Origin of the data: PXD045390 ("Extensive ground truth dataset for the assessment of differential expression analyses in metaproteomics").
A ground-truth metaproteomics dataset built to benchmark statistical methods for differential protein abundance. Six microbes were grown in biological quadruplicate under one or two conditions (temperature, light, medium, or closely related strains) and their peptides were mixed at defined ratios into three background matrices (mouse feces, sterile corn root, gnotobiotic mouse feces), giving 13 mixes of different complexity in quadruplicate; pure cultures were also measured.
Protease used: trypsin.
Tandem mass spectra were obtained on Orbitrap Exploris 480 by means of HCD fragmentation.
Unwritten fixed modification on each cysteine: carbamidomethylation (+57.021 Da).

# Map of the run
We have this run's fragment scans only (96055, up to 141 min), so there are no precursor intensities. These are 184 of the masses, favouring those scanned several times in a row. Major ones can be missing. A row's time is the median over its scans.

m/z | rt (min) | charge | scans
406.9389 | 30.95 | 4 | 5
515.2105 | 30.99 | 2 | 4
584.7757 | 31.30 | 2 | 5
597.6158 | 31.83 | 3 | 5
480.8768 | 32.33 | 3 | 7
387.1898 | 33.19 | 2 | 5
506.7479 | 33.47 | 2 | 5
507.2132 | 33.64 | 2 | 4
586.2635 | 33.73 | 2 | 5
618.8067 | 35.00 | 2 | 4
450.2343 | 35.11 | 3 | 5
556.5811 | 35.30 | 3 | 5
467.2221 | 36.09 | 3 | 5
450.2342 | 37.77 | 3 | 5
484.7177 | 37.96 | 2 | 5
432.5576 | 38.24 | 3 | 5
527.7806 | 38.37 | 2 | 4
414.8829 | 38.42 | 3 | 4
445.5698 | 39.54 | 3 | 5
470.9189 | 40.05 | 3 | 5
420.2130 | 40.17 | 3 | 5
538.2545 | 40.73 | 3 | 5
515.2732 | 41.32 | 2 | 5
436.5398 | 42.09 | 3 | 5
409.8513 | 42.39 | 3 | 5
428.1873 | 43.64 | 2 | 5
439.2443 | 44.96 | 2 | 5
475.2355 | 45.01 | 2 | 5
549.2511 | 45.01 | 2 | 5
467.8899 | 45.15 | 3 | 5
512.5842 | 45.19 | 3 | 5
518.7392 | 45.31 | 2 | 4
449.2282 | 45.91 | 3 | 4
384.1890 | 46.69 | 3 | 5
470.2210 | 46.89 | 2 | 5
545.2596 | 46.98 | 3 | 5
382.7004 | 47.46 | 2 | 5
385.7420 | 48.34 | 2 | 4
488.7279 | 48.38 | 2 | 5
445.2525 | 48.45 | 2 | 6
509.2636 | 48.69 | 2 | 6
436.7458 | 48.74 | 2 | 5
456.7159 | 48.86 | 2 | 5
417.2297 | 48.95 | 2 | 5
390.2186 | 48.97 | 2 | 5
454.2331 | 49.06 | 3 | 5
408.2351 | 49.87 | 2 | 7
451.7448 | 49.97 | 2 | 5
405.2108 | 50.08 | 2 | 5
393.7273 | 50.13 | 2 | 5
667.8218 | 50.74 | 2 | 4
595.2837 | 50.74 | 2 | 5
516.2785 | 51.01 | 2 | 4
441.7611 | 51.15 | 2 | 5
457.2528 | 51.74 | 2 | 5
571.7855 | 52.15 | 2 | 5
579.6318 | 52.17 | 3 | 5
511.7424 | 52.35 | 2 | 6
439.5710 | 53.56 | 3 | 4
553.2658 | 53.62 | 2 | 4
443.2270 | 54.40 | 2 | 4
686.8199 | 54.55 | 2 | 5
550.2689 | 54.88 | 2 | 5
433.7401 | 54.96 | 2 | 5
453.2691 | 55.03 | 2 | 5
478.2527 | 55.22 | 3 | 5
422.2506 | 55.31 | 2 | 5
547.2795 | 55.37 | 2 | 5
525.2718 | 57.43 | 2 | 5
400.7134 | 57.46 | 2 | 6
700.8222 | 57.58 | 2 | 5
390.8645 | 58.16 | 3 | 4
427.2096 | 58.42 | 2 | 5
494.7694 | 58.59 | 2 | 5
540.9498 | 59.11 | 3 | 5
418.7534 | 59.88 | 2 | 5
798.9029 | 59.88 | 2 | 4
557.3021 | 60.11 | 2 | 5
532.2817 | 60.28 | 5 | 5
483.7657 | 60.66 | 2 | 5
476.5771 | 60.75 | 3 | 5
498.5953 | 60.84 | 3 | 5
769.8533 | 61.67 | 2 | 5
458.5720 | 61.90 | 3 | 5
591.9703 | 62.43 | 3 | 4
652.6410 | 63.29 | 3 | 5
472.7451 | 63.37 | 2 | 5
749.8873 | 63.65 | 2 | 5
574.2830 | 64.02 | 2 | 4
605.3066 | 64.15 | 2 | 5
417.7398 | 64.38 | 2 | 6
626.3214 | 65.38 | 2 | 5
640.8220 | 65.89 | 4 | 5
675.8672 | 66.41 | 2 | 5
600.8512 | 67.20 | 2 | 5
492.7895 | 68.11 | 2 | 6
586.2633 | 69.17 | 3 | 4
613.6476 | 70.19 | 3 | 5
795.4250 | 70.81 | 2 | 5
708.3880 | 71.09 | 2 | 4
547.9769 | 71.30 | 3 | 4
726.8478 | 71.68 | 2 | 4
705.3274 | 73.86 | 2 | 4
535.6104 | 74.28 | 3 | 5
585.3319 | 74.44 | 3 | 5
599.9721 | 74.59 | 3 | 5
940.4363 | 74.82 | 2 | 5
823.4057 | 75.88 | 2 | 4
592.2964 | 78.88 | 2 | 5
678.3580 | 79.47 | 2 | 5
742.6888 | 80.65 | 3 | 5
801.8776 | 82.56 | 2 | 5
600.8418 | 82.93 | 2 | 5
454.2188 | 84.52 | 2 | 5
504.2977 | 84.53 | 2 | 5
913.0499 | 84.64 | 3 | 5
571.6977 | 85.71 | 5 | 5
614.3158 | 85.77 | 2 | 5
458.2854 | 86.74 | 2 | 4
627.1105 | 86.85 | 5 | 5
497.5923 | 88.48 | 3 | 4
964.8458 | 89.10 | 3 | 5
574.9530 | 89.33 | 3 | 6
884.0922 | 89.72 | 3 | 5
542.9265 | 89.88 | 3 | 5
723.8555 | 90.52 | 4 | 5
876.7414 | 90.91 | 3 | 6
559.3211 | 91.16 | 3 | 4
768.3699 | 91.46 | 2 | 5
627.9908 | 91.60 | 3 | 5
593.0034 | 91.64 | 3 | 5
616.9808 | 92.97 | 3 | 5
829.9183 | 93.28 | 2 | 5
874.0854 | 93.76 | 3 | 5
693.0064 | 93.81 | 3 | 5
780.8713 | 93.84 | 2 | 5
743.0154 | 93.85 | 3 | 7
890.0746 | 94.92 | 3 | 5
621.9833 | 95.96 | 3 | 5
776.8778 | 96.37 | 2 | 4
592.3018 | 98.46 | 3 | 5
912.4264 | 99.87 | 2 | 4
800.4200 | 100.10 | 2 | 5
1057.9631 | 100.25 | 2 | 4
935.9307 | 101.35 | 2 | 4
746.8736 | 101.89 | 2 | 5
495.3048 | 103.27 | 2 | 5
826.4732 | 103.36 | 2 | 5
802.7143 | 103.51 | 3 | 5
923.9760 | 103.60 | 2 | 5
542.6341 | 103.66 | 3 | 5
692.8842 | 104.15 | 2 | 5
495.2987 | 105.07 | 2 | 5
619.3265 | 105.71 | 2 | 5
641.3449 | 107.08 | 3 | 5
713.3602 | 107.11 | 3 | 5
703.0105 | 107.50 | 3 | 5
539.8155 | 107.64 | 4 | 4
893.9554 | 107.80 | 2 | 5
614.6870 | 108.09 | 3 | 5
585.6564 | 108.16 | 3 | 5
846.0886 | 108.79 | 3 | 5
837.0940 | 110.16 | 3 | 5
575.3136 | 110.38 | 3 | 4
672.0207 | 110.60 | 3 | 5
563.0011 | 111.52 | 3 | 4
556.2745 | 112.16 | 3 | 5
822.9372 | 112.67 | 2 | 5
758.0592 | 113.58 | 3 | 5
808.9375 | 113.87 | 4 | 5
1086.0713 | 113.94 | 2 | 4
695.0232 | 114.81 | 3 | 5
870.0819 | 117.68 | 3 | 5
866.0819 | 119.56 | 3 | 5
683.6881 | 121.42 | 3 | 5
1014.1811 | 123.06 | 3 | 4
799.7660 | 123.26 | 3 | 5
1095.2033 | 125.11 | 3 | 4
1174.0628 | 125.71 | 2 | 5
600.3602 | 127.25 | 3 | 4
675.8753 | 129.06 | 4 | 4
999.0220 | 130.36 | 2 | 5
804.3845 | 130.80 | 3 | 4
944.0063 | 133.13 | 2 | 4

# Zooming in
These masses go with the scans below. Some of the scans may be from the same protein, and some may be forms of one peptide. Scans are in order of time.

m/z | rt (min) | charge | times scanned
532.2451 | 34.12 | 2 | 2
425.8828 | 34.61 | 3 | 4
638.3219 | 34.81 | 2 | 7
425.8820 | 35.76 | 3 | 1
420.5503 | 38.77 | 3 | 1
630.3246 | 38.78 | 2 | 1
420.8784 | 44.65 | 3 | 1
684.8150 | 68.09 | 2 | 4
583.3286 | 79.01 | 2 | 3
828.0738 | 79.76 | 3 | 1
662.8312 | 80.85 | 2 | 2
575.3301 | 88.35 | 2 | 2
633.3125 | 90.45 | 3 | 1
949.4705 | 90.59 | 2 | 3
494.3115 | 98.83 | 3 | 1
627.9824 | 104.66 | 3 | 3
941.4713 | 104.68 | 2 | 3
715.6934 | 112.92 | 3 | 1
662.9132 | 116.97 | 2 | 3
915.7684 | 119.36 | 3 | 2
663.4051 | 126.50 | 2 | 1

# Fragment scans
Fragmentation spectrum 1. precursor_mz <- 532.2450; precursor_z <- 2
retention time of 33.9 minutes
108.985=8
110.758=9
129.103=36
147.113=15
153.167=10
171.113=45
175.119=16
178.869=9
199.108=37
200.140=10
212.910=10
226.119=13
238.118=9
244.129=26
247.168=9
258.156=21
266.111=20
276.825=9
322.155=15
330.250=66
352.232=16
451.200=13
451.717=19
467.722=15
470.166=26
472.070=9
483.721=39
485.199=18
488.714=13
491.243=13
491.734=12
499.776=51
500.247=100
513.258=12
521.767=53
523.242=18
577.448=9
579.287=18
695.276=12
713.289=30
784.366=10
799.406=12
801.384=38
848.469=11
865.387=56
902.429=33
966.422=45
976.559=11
Interpretation: PTGNDKEM(+15.99)R
Estimated confidence: confident
Source protein: Beta sliding clamp (dnaN, Q1MMH8, Rhizobium johnstonii)
Peaks accounted for:
a2 171.113
y1 175.119
b2 199.108
b3-H2O 238.118
y2-CH4SO 258.156
y2 322.155
y3 451.200
y8^2 483.721
b5 485.199
p-CH4SO^2 500.247
p-H2O^2 523.242
y4 579.287
y7-CH4SO 801.384
y7 865.387
y8-CH4SO 902.429
y8 966.422

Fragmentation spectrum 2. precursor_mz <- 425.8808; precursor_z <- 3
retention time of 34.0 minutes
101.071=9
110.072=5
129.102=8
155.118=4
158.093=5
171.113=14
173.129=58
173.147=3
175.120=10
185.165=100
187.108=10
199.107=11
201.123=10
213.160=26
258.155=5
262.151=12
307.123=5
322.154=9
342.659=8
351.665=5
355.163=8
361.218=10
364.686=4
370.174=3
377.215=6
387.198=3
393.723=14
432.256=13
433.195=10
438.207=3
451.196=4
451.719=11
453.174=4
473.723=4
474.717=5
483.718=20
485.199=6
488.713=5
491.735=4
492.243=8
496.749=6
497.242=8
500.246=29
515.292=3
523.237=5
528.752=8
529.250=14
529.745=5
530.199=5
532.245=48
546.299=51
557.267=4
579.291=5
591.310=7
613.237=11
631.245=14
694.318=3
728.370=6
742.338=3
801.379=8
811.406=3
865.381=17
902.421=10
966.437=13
Compared with scan 1, the neutral mass is about 212.15 Da heavier. The peaks in common include that scan's y1, y2, y3, y4, y7, y8 and y8^2.
Interpretation: VIPTGNDKEM(+15.99)R
Estimated confidence: fairly confident
Source protein: Beta sliding clamp (dnaN, Q1MMH8, Rhizobium johnstonii)
Peaks accounted for:
y1-NH3 158.093
y1 175.120
a2 185.165
b2 213.160
y2-CH4SO 258.155
y2 322.154
y9^3 355.163
int. PTGN 370.174
y3-CH4SO 387.198
y7^2 433.195
y3 451.196
y8-CH4SO^2 451.719
y8-H2O^2 474.717
y8^2 483.718
int. PTGND 485.199
y9-CH4SO^2 500.246
y4-CH4SO 515.292
y9-H2O^2 523.237
y9^2 532.245
y4 579.291
y5 694.318
y7-CH4SO 801.379
y7 865.381
y8 966.437

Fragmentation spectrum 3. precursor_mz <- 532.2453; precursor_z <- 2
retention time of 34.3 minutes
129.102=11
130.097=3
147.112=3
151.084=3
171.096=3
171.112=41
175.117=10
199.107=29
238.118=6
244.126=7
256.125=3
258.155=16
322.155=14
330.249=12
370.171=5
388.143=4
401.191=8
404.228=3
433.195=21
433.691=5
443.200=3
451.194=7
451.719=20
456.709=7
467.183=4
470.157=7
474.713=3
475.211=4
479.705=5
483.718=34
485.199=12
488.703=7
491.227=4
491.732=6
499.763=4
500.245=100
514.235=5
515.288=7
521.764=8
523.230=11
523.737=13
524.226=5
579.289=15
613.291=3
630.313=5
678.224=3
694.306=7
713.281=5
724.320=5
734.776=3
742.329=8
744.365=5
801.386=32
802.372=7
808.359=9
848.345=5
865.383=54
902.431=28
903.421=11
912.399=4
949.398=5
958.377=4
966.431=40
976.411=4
Same precursor as scan 1 and at about the same time. The peaks in common include that scan's b5, y1, y2, y3, y4, y7, y8 and y8^2.
Interpretation: PTGNDKEM(+15.99)R
Estimated confidence: confident
Source protein: Beta sliding clamp (dnaN, Q1MMH8, Rhizobium johnstonii)
Peaks accounted for:
a2 171.112
y1 175.117
b2 199.107
b3-H2O 238.118
int. DK 244.126
b3 256.125
y2-CH4SO 258.155
y2 322.155
b4 370.171
int. TGND 388.143
y7-CH4SO^2 401.191
y7^2 433.195
y3 451.194
y8-CH4SO^2 451.719
b5-H2O 467.183
y8-H2O^2 474.713
y8-NH3^2 475.211
y8^2 483.718
b5 485.199
p-CH4SO^2 500.245
y4-CH4SO 515.288
p-H2O^2 523.230
p-NH3^2 523.737
y4 579.289
b6 613.291
y5 694.306
b7-H2O 724.320
b7 742.329
y6-CH4SO 744.365
y7-CH4SO 801.386
y6 808.359
y7-NH3 848.345
y7 865.383
y8-CH4SO 902.431
y8-NH3 949.398
y8 966.431

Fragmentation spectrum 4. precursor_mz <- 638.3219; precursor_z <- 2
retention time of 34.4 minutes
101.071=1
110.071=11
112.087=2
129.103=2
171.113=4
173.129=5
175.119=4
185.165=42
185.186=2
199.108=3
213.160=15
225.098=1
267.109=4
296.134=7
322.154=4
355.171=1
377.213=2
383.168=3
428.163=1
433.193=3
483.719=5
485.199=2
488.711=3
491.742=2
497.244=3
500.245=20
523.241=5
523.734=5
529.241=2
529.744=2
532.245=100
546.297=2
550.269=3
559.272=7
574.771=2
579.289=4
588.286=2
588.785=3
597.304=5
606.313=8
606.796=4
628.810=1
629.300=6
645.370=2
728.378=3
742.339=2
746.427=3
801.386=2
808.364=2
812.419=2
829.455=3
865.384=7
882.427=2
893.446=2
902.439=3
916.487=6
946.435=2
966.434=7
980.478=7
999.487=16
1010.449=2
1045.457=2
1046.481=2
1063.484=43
Same neutral mass as scan 2, at another charge and at about the same time. Shared peaks include that scan's y1, y2, y4, y7, y7^2, y8, y8^2 and y9^2.
Interpretation: VIPTGNDKEM(+15.99)R
Estimated confidence: confident
Source protein: Beta sliding clamp (dnaN, Q1MMH8, Rhizobium johnstonii)
Peaks accounted for:
imm. R-NH3 112.087
int. PT-CO 171.113
y1 175.119
a2 185.165
int. PT 199.108
b2 213.160
y2 322.154
y7^2 433.193
y8^2 483.719
int. PTGND 485.199
y9-CH4SO^2 500.245
y9-H2O^2 523.241
y9-NH3^2 523.734
y9^2 532.245
y4 579.289
y10^2 588.785
y7-CH4SO 801.386
y6 808.364
y7 865.384
y8-CH4SO 902.439
y8 966.434
y9-CH4SO 999.487
y9 1063.484

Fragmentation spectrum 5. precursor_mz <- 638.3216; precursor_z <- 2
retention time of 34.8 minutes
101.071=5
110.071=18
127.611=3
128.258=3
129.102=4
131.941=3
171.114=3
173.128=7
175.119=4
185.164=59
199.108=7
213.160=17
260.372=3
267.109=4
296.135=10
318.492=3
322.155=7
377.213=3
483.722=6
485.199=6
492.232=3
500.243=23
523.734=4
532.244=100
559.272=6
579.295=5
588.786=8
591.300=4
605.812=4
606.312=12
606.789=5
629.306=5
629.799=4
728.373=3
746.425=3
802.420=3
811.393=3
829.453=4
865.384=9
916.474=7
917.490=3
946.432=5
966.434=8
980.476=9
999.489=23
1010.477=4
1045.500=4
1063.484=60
Same precursor as scan 4 and at about the same time. The peaks in common include that scan's y2, y4, y7, y8, y8^2, y9, y9^2 and y10^2.
Interpretation: VIPTGNDKEM(+15.99)R
Estimated confidence: confident
Source protein: Beta sliding clamp (dnaN, Q1MMH8, Rhizobium johnstonii)
Peaks accounted for:
int. PT-CO 171.114
y1 175.119
a2 185.164
int. PT 199.108
b2 213.160
y2 322.155
y8^2 483.722
int. PTGND 485.199
y9-CH4SO^2 500.243
y9-NH3^2 523.734
y9^2 532.244
y4 579.295
y10^2 588.786
p-NH3^2 629.799
y7 865.384
y8 966.434
y9-CH4SO 999.489
y9 1063.484

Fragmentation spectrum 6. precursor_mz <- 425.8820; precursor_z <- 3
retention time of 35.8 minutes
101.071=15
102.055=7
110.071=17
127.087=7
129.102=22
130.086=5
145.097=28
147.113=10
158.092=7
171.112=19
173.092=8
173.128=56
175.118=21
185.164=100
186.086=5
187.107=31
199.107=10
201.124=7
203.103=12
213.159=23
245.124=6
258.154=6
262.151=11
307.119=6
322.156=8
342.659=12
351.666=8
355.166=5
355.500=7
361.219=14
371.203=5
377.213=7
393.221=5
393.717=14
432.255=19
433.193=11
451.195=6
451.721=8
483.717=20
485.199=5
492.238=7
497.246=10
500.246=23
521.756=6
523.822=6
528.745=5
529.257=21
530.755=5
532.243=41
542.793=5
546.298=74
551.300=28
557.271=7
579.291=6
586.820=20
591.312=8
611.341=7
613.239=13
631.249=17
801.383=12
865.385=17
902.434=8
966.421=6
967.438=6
Same precursor as scan 2, but 2 min later. Shared peaks include that scan's y3, y4, y7, y7^2, y8, y8^2, y9^2 and y9^3.
Interpretation: VIPTGNDKEM(+15.99)R
Estimated confidence: confident
Source protein: Beta sliding clamp (dnaN, Q1MMH8, Rhizobium johnstonii)
Peaks accounted for:
imm. E 102.055
y1-NH3 158.092
y1 175.118
a2 185.164
b2 213.159
y2-CH4SO 258.154
y2 322.156
y9^3 355.166
y7^2 433.193
y3 451.195
y8-CH4SO^2 451.721
y8^2 483.717
int. PTGND 485.199
y9-CH4SO^2 500.246
y9^2 532.243
y4 579.291
y7-CH4SO 801.383
y7 865.385
y8-CH4SO 902.434
y8 966.421
Likely co-fragmented peptide: TGHSM(+15.99)TVNAVSR, charge 3, m/z 425.88; its peaks: y2 262.151, y3 361.219, y4 432.255, y5 546.298, b6 631.249

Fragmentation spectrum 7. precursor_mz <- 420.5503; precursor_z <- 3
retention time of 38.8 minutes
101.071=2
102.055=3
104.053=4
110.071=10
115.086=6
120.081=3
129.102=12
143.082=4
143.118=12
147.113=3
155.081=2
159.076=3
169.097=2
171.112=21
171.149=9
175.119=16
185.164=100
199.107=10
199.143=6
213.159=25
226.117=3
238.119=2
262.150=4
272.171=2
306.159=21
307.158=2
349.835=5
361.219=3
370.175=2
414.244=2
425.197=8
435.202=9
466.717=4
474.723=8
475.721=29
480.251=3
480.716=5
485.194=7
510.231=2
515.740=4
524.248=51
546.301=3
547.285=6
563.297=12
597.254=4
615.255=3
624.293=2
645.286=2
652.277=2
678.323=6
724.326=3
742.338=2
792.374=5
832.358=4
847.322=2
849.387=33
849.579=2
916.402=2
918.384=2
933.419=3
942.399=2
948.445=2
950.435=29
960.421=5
Relative to scan 2, the neutral mass is about 15.99 Da lighter. Shared peaks include that scan's b2 and y1. Moved by the same mass: scan 2's y2 to 306.159, y3 to 435.202, y4 to 563.297, y5 to 678.323, y7 to 849.387.
Interpretation: VIPTGNDKEMR
Estimated confidence: confident
Source protein: Beta sliding clamp (dnaN, Q1MMH8, Rhizobium johnstonii)
Peaks accounted for:
imm. E 102.055
imm. M 104.053
int. TG 159.076
int. PT-CO 171.112
y1 175.119
a2 185.164
int. PT 199.107
b2 213.159
y2 306.159
y9^3 349.835
y7^2 425.197
y3 435.202
y8-H2O^2 466.717
y8^2 475.721
y9^2 524.248
y4 563.297
y5 678.323
y7-NH3 832.358
y7 849.387
y8 950.435

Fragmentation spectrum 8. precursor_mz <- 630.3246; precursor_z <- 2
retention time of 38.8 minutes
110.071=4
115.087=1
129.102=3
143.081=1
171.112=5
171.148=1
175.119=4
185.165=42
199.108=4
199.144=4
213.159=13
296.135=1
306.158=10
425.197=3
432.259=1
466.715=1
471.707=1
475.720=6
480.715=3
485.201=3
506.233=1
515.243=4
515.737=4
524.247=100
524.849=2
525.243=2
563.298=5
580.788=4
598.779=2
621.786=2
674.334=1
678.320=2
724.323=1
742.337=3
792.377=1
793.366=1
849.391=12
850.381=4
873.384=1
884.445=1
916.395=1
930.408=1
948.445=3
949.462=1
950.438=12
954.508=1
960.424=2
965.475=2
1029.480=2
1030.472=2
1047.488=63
The same neutral mass as scan 7, in a different charge state and at about the same time. Recurring here: scan 7's y2, y4, y5, y7, y7^2, y8, y8^2 and y9^2.
Interpretation: VIPTGNDKEMR
Estimated confidence: confident
Source protein: Beta sliding clamp (dnaN, Q1MMH8, Rhizobium johnstonii)
Peaks accounted for:
int. PT-CO 171.112
y1 175.119
a2 185.165
int. PT 199.108
b2 213.159
y2 306.158
y7^2 425.197
y8-H2O^2 466.715
y8^2 475.720
int. PTGND 485.201
y9-H2O^2 515.243
y9-NH3^2 515.737
y9^2 524.247
y4 563.298
y10^2 580.788
y5 678.320
y6 792.377
y7 849.391
y8 950.438
y9-H2O 1029.480
y9-NH3 1030.472
y9 1047.488

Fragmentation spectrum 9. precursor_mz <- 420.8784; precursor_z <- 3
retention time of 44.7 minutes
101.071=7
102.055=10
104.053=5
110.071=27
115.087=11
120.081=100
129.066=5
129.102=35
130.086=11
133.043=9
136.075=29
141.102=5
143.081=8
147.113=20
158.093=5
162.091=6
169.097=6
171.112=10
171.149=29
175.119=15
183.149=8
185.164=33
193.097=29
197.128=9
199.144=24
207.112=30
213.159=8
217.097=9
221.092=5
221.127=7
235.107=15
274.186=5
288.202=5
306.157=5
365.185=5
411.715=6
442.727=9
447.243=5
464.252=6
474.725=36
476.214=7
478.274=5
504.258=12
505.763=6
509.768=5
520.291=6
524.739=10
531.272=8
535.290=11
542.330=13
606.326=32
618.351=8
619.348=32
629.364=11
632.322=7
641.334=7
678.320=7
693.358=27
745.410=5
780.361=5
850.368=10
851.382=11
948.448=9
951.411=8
Compared with scan 8, the neutral mass is about 0.98 Da heavier. Recurring here: that scan's b2, y1, y2 and y5. Shifted by that mass, divided by the ion's charge: scan 8's y7 to 850.368, y8 to 951.411, y8^2 to 476.214, y9^2 to 524.739.
Interpretation: VIPTGN(+0.98)DKEMR
Estimated confidence: leaning
Source protein: Beta sliding clamp (dnaN, Q1MMH8, Rhizobium johnstonii), if the peptide is right
Peaks accounted for:
imm. E 102.055
imm. M 104.053
y1-NH3 158.093
y1 175.119
a2 185.164
b2 213.159
y2 306.157
y8^2 476.214
y9^2 524.739
y5 678.320
y7 850.368
y8 951.411

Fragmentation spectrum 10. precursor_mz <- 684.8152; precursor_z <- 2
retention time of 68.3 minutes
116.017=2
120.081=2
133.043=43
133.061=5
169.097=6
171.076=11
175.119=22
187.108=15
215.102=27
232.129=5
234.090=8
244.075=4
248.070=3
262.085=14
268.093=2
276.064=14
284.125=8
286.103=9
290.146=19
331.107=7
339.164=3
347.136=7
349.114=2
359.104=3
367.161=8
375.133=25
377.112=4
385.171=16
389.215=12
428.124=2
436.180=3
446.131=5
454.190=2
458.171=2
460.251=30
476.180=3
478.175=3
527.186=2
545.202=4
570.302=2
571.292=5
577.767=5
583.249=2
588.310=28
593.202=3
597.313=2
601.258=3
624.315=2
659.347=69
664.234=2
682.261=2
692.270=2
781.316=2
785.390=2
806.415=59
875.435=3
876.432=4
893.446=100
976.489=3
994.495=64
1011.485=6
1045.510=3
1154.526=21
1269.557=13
Interpretation: VDCTSFAQAVDR
Estimated confidence: confident
Source protein: Beta sliding clamp (dnaN, Q1MMH8, Rhizobium johnstonii)
Peaks accounted for:
imm. F 120.081
imm. C(cam) 133.043
y1 175.119
a2 187.108
b2 215.102
int. CT-CO 234.090
int. CT-H2O 244.075
int. DC-CO 248.070
int. CT 262.085
int. DC 276.064
y2 290.146
int. CTS-H2O 331.107
a3 347.136
int. CTS 349.114
int. DCT-H2O 359.104
b3 375.133
int. DCT 377.112
y3 389.215
b4-H2O 458.171
y4 460.251
b4 476.180
b5-H2O 545.202
y5-H2O 570.302
y10^2 577.767
y5 588.310
y6 659.347
b6-H2O 692.270
b7 781.316
y7 806.415
y8-H2O 875.435
y8-H2O isotope 876.432
y8 893.446
y9-H2O 976.489
y9 994.495
y10 1154.526
y11 1269.557

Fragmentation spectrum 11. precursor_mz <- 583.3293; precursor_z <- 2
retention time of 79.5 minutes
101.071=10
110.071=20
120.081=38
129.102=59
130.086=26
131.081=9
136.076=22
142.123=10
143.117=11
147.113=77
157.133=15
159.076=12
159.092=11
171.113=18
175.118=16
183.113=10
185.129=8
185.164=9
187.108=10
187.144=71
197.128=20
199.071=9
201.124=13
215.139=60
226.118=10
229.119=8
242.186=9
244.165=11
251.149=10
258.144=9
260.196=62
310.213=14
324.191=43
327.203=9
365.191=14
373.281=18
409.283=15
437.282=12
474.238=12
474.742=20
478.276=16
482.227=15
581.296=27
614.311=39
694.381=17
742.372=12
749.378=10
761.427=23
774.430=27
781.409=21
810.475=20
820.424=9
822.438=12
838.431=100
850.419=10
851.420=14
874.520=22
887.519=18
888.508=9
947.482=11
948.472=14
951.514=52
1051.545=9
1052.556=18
Interpretation: LTIGSIVM(+15.99)TSK
Estimated confidence: confident
Source protein: Beta sliding clamp (dnaN, Q1MMH8, Rhizobium johnstonii)
Peaks accounted for:
y1-H2O 129.102
y1-NH3 130.086
y1 147.113
a2 187.144
b2-H2O 197.128
b2 215.139
int. IGS 258.144
b3-H2O 310.213
y4 482.227
y5 581.296
y6 694.381
y8-CH4SO 774.430
y7 781.409
y8-H2O 820.424
y8 838.431
y9-CH4SO 887.519
y9 951.514
y10 1052.556

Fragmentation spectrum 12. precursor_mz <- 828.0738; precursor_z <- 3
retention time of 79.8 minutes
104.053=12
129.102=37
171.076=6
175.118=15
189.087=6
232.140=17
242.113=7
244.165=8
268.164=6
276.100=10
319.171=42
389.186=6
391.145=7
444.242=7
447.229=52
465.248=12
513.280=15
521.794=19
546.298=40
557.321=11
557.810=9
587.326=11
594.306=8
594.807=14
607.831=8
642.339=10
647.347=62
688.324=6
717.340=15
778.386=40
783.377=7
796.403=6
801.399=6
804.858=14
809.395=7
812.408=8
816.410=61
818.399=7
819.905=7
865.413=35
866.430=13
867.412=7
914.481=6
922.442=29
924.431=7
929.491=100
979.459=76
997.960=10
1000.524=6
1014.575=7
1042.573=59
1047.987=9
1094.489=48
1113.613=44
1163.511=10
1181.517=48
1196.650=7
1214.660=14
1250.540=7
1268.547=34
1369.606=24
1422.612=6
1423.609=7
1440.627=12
Interpretation: KLSDGSEVLLATSSDGGSMTVQSGR
Estimated confidence: confident
Source protein: Beta sliding clamp (dnaN, Q1MMH8, Rhizobium johnstonii)
Peaks accounted for:
imm. M 104.053
int. TS-H2O 171.076
y1 175.118
int. TS 189.087
y2 232.140
int. GSM 276.100
y3 319.171
int. TSSD 391.145
b4 444.242
y4 447.229
b9^2 465.248
b10-NH3^2 513.280
b10^2 521.794
y5 546.298
b12^2 607.831
b13-H2O^2 642.339
y6 647.347
b7 717.340
y7 778.386
b17^2 809.395
b8 816.410
y8 865.413
y9 922.442
b9 929.491
y10 979.459
a10 1014.575
b10 1042.573
y11 1094.489
b11 1113.613
y12-H2O 1163.511
y12 1181.517
b12-H2O 1196.650
b12 1214.660
y13-H2O 1250.540
y13 1268.547
y14 1369.606
y15-H2O 1422.612
y15-NH3 1423.609
y15 1440.627

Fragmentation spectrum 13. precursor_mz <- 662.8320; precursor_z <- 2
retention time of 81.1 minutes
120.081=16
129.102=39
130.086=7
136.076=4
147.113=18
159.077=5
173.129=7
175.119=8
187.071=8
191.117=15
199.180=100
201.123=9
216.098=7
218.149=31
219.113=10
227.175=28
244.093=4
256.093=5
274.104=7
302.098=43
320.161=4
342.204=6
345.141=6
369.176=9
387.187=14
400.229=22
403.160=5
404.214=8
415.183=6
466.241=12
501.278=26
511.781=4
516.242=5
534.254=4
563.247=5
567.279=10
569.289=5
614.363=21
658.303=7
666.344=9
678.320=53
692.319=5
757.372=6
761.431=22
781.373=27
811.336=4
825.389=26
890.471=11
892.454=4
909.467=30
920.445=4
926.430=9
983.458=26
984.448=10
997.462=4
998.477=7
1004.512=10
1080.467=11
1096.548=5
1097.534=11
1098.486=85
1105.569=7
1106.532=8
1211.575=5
Interpretation: LIDGTFPDYQR
Estimated confidence: confident
Source protein: Beta sliding clamp (dnaN, Q1MMH8, Rhizobium johnstonii)
Peaks accounted for:
imm. F 120.081
imm. Y 136.076
int. GT 159.077
y1 175.119
a2 199.180
b2 227.175
int. DGT-H2O 256.093
int. DGT 274.104
b3 342.204
int. IDGT 387.187
y3 466.241
y5 678.320
y6 825.389
y7 926.430
y8 983.458
y9-H2O 1080.467
y9 1098.486
y10 1211.575

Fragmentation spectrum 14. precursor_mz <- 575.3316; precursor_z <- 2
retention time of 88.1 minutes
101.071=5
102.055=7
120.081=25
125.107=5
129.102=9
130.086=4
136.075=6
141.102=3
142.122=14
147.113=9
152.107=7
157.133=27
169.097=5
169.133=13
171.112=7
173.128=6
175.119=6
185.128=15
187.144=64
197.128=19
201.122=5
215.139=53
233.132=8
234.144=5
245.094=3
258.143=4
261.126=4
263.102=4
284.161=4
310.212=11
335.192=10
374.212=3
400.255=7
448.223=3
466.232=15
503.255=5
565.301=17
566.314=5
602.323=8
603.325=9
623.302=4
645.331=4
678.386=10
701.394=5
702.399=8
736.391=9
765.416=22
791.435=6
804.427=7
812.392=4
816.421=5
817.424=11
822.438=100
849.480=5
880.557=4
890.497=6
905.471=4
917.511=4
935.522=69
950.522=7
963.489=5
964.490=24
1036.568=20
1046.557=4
Against scan 11, this peptide measures about 16.00 Da lighter. The peaks in common include scan 11's b2 and y1. Shifted by that mass: that scan's y4 to 466.232, y5 to 565.301, y6 to 678.386, y7 to 765.416, y8 to 822.438.
Interpretation: LTIGSIVMTSK
Estimated confidence: confident
Source protein: Beta sliding clamp (dnaN, Q1MMH8, Rhizobium johnstonii)
Peaks accounted for:
y1-H2O 129.102
y1-NH3 130.086
y1 147.113
int. IG 171.112
int. SI-CO 173.128
a2 187.144
b2-H2O 197.128
int. SI 201.122
b2 215.139
y2 234.144
int. IGS 258.143
b3-H2O 310.212
y3 335.192
y4-H2O 448.223
y4 466.232
y5 565.301
y6 678.386
y7 765.416
y8-H2O 804.427
y8 822.438
y9-H2O 917.511
y9 935.522
y10 1036.568

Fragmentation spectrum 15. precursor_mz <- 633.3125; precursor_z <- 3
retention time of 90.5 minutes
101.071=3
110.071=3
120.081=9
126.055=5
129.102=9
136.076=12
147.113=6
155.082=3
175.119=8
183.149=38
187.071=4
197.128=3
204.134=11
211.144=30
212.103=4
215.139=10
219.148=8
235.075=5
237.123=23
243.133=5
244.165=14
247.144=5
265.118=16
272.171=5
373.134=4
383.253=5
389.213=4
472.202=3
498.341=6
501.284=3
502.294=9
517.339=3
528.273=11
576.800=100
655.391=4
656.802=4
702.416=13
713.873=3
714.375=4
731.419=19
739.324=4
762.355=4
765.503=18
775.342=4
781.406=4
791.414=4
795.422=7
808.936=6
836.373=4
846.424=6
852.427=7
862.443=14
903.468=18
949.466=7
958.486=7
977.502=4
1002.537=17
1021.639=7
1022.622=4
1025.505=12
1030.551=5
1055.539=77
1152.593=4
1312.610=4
Interpretation: ADVDAPSGSEGM(+15.99)PGIIIPR
Estimated confidence: fairly confident
Source protein: Beta sliding clamp (dnaN, Q1MMH8, Rhizobium johnstonii)
Peaks accounted for:
y1 175.119
b2 187.071
y2 272.171
y7^2 383.253
b5 472.202
y4 498.341
y14^2 713.873
y14^2 isotope 714.375
y7 765.503
Likely co-fragmented peptide: IPPYYDSLIGK, charge 2, m/z 633.34; its peaks: y1 147.113, y2 204.134, b2 211.144, y5 517.339, y7 795.422, b8 949.466, y8 958.486, y9 1055.539, y10 1152.593

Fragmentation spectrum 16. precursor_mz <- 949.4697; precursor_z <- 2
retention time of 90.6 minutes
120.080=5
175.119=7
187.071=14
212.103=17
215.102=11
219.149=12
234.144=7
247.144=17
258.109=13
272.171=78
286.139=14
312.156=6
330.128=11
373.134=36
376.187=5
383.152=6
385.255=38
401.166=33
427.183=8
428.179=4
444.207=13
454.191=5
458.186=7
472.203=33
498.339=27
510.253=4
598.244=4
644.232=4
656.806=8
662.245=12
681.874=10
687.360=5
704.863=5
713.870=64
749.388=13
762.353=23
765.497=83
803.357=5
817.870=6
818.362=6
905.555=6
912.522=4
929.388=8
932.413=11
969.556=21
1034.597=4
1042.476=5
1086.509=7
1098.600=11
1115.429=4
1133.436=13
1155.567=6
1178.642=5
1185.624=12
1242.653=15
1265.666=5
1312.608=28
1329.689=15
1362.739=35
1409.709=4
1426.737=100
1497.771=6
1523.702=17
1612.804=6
Same neutral mass as scan 15, at another charge and at about the same time. Recurring here: scan 15's b2, b5, y1, y2, y4, y7 and y14^2.
Interpretation: ADVDAPSGSEGM(+15.99)PGIIIPR
Estimated confidence: confident
Source protein: Beta sliding clamp (dnaN, Q1MMH8, Rhizobium johnstonii)
Peaks accounted for:
y1 175.119
b2 187.071
int. DV 215.102
y2 272.171
b3 286.139
int. DVD 330.128
b4-H2O 383.152
y3 385.255
b4 401.166
a5 444.207
b5-H2O 454.191
int. PSGSE 458.186
b5 472.203
y4 498.339
y14-CH4SO^2 681.874
y14-H2O^2 704.863
y14^2 713.870
y15^2 749.388
y7 765.497
y9-CH4SO 905.555
b10 929.388
y9 969.556
y10-CH4SO 1034.597
y10 1098.600
b12-H2O 1115.429
b12 1133.436
y11 1185.624
y12 1242.653
y13 1329.689
y14-CH4SO 1362.739
y14-NH3 1409.709
y14 1426.737
y15 1497.771
y16 1612.804

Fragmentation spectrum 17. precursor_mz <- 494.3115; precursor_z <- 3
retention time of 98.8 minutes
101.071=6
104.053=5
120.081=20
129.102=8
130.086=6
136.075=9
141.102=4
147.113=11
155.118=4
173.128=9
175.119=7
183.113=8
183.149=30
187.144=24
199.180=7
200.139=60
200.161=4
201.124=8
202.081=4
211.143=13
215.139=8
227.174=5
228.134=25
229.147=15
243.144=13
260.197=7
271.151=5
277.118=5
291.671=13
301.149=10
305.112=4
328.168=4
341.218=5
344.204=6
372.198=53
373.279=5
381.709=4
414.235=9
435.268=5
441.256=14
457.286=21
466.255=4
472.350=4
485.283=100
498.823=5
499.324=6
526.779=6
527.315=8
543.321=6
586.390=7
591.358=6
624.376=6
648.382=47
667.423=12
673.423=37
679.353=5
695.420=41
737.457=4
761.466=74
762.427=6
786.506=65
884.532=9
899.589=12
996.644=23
Interpretation: RNTIPILSNVLLK
Estimated confidence: confident
Source protein: Beta sliding clamp (dnaN, Q1MMH8, Rhizobium johnstonii)
Peaks accounted for:
y1-H2O 129.102
y1-NH3 130.086
y1 147.113
int. LS-CO 173.128
int. LS-H2O 183.113
int. IP-CO 183.149
y3^2 187.144
int. IL-CO 199.180
int. LS 201.124
int. SN 202.081
int. IP 211.143
int. TI 215.139
int. IL 227.174
b4^2 243.144
y2 260.197
b2 271.151
b5^2 291.671
int. SNV 301.149
a3 344.204
b3 372.198
y3 373.279
int. LSNV 414.235
a4 457.286
y4 472.350
b4 485.283
y9^2 498.823
y9^2 isotope 499.324
y5 586.390
a6 667.423
y6 673.423
b6 695.420
y7 786.506
y8 899.589
y9 996.644
Likely co-fragmented peptide: NILGGVIFR, charge 2, m/z 494.80; its peaks: y1 175.119, b2 228.134, b3 341.218, y3 435.268, y5 591.358, y6 648.382, y7 761.466

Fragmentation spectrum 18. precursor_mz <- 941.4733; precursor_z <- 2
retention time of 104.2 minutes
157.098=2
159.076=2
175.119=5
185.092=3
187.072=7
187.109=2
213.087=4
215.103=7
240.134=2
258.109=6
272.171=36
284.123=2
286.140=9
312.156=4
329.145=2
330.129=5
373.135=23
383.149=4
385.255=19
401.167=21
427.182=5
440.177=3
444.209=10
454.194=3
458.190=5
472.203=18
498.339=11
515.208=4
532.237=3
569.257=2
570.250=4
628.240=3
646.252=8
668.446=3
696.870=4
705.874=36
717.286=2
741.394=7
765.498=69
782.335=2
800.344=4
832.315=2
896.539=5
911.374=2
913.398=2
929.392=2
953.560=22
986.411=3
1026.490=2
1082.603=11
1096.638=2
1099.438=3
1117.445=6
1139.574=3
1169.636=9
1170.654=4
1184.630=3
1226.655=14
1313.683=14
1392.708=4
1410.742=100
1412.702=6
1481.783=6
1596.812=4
Compared with scan 15, this peptide measures about 15.98 Da lighter. Recurring here: that scan's b2, b5, y1, y2, y4 and y7. Shifted by that mass, divided by the ion's charge: scan 15's y14^2 to 705.874.
Interpretation: ADVDAPSGSEGMPGIIIPR
Estimated confidence: confident
Source protein: Beta sliding clamp (dnaN, Q1MMH8, Rhizobium johnstonii)
Peaks accounted for:
int. PS-CO 157.098
a2 159.076
y1 175.119
int. PS 185.092
b2 187.072
int. DV-CO 187.109
int. DV 215.103
y2 272.171
int. DAP 284.123
b3 286.140
int. PSGS 329.145
int. DVD 330.129
y3 385.255
b4 401.167
a5 444.209
b5-H2O 454.194
int. PSGSE 458.190
b5 472.203
y4 498.339
int. PSGSEG 515.208
b6 569.257
y6 668.446
y14-H2O^2 696.870
y14^2 705.874
y15^2 741.394
y7 765.498
b9-H2O 782.335
b9 800.344
y8 896.539
b10-H2O 911.374
b10 929.392
y9 953.560
b11 986.411
y10 1082.603
b12-H2O 1099.438
b12 1117.445
y11 1169.636
y12 1226.655
y13 1313.683
y14 1410.742
y15 1481.783
y16 1596.812

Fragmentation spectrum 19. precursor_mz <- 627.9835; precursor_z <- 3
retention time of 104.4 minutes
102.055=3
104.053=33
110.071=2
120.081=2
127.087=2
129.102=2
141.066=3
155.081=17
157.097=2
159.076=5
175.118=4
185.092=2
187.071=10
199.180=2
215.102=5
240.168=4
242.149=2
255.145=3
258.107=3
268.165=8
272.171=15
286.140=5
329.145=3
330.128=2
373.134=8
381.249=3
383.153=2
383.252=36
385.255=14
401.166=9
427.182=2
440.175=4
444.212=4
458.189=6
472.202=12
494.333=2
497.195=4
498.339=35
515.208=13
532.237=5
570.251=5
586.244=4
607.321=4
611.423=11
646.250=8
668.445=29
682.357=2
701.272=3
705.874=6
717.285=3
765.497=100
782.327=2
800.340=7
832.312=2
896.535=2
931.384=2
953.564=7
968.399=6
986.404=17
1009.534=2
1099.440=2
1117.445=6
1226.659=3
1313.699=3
The same neutral mass as scan 18, in a different charge state and at about the same time. Shared peaks include scan 18's y3, y4, y6, y7, y8, y9, y12 and y14^2.
Interpretation: ADVDAPSGSEGMPGIIIPR
Estimated confidence: confident
Source protein: Beta sliding clamp (dnaN, Q1MMH8, Rhizobium johnstonii)
Peaks accounted for:
imm. E 102.055
imm. M 104.053
int. PG-CO 127.087
int. PG 155.081
int. PS-CO 157.097
a2 159.076
y1 175.118
int. PS 185.092
b2 187.071
int. DV 215.102
y2-NH3 255.145
int. PGI 268.165
y2 272.171
b3 286.140
int. PSGS 329.145
int. DVD 330.128
int. PGII 381.249
b4-H2O 383.153
y7^2 383.252
y3 385.255
b4 401.166
int. PSGSE 458.189
b5 472.202
int. PGIII 494.333
y4 498.339
int. PSGSEG 515.208
y5 611.423
y6 668.445
y14^2 705.874
y7 765.497
b9-H2O 782.327
b9 800.340
y8 896.535
y9 953.564
b11-H2O 968.399
b11 986.404
b12-H2O 1099.440
b12 1117.445
y12 1226.659

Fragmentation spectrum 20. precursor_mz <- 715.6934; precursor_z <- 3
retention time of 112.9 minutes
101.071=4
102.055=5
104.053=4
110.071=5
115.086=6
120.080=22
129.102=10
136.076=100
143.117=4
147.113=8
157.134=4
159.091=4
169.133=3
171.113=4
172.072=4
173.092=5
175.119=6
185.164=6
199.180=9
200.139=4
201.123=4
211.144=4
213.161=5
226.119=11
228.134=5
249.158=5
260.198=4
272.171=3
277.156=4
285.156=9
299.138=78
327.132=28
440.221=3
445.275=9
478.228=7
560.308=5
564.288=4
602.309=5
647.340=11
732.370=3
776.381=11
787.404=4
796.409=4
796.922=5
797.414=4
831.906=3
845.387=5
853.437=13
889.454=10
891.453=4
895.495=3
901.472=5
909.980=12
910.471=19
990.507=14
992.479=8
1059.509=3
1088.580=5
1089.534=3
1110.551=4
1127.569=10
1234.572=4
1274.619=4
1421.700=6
Interpretation: YYLNGIFFHTIESNGELK
Estimated confidence: confident
Source protein: Beta sliding clamp (dnaN, Q1MMH8, Rhizobium johnstonii) (or a close relative)
Peaks accounted for:
imm. E 102.055
imm. H 110.071
imm. F 120.080
y1-H2O 129.102
imm. Y 136.076
int. GI-CO 143.117
y1 147.113
int. GI 171.113
int. NG 172.072
int. LN-CO 200.139
int. LN 228.134
int. YL-CO 249.158
y2 260.198
int. YL 277.156
int. LNG 285.156
a2 299.138
b2 327.132
b3 440.221
y5 560.308
y10^2 564.288
y6 647.340
y7 776.381
y14-H2O^2 787.404
y14^2 796.409
y15^2 853.437
y8 889.454
y16-NH3^2 901.472
y16^2 909.980
y9 990.507
y10-NH3 1110.551
y10 1127.569
y11 1274.619
y12 1421.700

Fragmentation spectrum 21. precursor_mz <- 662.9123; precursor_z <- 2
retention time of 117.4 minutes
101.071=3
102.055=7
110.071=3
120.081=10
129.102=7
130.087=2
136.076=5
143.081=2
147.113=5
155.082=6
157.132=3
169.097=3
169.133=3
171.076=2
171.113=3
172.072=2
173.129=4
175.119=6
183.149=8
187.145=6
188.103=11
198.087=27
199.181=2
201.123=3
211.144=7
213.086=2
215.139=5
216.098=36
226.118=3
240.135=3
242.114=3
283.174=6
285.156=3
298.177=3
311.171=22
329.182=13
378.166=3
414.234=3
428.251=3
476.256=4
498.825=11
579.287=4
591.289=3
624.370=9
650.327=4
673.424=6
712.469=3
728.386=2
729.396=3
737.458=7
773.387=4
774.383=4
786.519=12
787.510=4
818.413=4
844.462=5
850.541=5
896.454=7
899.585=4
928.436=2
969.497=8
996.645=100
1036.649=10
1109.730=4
Against scan 17, the neutral mass is about 156.10 Da lighter. Shared peaks include scan 17's y1, y6, y8, y9 and y9^2. Moved by the same mass: that scan's b3 to 216.098 (b2 here), b4 to 329.182 (b3 here).
Interpretation: NTIPILSNVLLK
Estimated confidence: confident
Source protein: Beta sliding clamp (dnaN, Q1MMH8, Rhizobium johnstonii)
Peaks accounted for:
y1-H2O 129.102
y1-NH3 130.087
y1 147.113
int. LS-CO 173.129
int. IP-CO 183.149
int. TI-CO 187.145
a2 188.103
b2-H2O 198.087
int. LS 201.123
int. IP 211.144
int. TI 215.139
b2 216.098
b3-H2O 311.171
b3 329.182
int. LSNV 414.234
int. ILSN 428.251
y9^2 498.825
int. PILSNV 624.370
y6 673.424
y8 899.585
y9 996.645
y10 1109.730

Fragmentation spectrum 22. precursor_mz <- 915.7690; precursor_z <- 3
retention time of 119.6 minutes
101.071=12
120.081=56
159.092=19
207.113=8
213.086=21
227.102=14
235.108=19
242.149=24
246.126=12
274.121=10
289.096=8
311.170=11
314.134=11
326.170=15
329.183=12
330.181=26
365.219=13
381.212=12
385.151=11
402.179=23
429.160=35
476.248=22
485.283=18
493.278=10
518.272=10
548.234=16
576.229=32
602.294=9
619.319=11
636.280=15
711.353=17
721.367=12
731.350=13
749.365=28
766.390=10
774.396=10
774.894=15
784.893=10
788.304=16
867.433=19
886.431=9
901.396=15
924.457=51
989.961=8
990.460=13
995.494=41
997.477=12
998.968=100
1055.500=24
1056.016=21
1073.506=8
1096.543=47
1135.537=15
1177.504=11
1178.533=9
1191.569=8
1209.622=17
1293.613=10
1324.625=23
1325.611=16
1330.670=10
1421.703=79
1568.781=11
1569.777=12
Interpretation: FSLQCLPESDFPDLTAGTFTHSFK
Estimated confidence: confident
Source protein: Beta sliding clamp (dnaN, Q1MMH8, Rhizobium johnstonii)
Peaks accounted for:
imm. Q 101.071
imm. F 120.081
a2 207.113
int. PD 213.086
int. PE 227.102
b2 235.108
int. LQ 242.149
int. CL-CO 246.126
int. CL 274.121
int. QC 289.096
int. SLQ-H2O 311.170
int. PES 314.134
int. PDL 326.170
int. SLQ 329.183
b3-H2O 330.181
y3 381.212
int. LQC 402.179
int. PESD 429.160
b4 476.248
y4 518.272
int. PESDF 576.229
y5-NH3 602.294
y5 619.319
b5 636.280
y13^2 711.353
a6 721.367
b6-H2O 731.350
b6 749.365
y6 766.390
y14^2 784.893
y7 867.433
y8 924.457
y18-H2O^2 989.961
y18-NH3^2 990.460
y9 995.494
y18^2 998.968
y19^2 1055.500
y10 1096.543
y20^2 1135.537
b10 1177.504
y11 1209.622
y13 1421.703
y14 1568.781
y14 isotope 1569.777

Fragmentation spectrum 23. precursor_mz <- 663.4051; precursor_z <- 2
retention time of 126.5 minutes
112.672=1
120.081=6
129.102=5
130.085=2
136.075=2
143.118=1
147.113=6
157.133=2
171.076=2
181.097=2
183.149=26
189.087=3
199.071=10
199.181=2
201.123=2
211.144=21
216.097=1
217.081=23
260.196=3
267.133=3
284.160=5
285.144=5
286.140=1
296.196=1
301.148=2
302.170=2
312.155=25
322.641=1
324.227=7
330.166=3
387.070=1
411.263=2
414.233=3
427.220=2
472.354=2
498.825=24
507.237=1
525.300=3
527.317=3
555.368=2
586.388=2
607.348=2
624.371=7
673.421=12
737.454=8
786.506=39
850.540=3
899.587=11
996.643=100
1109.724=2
Relative to scan 21, the neutral mass is about 0.99 Da heavier. Recurring here: that scan's y1, y6, y8, y9, y9^2 and y10. Moved by the same mass: that scan's b2 to 217.081, b3 to 330.166.
Interpretation: N(+0.98)TIPILSNVLLK
Estimated confidence: confident
Source protein: Beta sliding clamp (dnaN, Q1MMH8, Rhizobium johnstonii)
Peaks accounted for:
y1-H2O 129.102
y1-NH3 130.085
y1 147.113
int. IP-CO 183.149
a2 189.087
b2-H2O 199.071
int. LS 201.123
int. IP 211.144
b2 217.081
y2 260.196
int. SNV 301.148
a3 302.170
b3-H2O 312.155
int. IPI 324.227
b3 330.166
int. LSNV 414.233
b4 427.220
y4 472.354
y9^2 498.825
int. PILSN 525.300
y10^2 555.368
y5 586.388
int. PILSNV 624.371
y6 673.421
y7 786.506
y8 899.587
y9 996.643
y10 1109.724

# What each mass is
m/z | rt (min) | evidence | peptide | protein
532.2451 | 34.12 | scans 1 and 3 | PTGNDKEM(+15.99)R | dnaN
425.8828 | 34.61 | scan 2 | VIPTGNDKEM(+15.99)R | dnaN
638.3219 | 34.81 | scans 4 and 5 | VIPTGNDKEM(+15.99)R | dnaN
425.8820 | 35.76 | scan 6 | VIPTGNDKEM(+15.99)R | dnaN
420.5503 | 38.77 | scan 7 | VIPTGNDKEMR | dnaN
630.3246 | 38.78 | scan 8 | VIPTGNDKEMR | dnaN
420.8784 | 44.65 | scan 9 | VIPTGN(+0.98)DKEMR (uncertain) | dnaN, if the peptide is right
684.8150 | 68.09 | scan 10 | VDCTSFAQAVDR | dnaN
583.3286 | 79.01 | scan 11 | LTIGSIVM(+15.99)TSK | dnaN
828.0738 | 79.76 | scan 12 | KLSDGSEVLLATSSDGGSMTVQSGR | dnaN
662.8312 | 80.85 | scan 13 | LIDGTFPDYQR | dnaN
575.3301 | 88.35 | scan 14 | LTIGSIVMTSK | dnaN
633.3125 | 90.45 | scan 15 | ADVDAPSGSEGM(+15.99)PGIIIPR | dnaN
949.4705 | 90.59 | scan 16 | ADVDAPSGSEGM(+15.99)PGIIIPR | dnaN
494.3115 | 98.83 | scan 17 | RNTIPILSNVLLK | dnaN
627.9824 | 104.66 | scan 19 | ADVDAPSGSEGMPGIIIPR | dnaN
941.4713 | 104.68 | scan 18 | ADVDAPSGSEGMPGIIIPR | dnaN
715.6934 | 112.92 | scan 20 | YYLNGIFFHTIESNGELK | dnaN (or a close relative)
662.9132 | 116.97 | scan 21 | NTIPILSNVLLK | dnaN
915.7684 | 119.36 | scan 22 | FSLQCLPESDFPDLTAGTFTHSFK | dnaN
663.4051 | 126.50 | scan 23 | N(+0.98)TIPILSNVLLK | dnaN

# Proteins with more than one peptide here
- Scans 1, 2, 3, 4, 5, 6, 7, 8, 10, 11, 12, 13, 14, 15, 16, 17, 18, 19, 20, 21, 22 and 23: 11 peptides of Beta sliding clamp (dnaN, Q1MMH8, Rhizobium johnstonii). These scans cover residues 24-36, 80-104, 107-130, 154-171, 185-203 and 231-275 of its 372 residues. 1 of the peptides could also come from a close relative. Scan 9 may belong here too.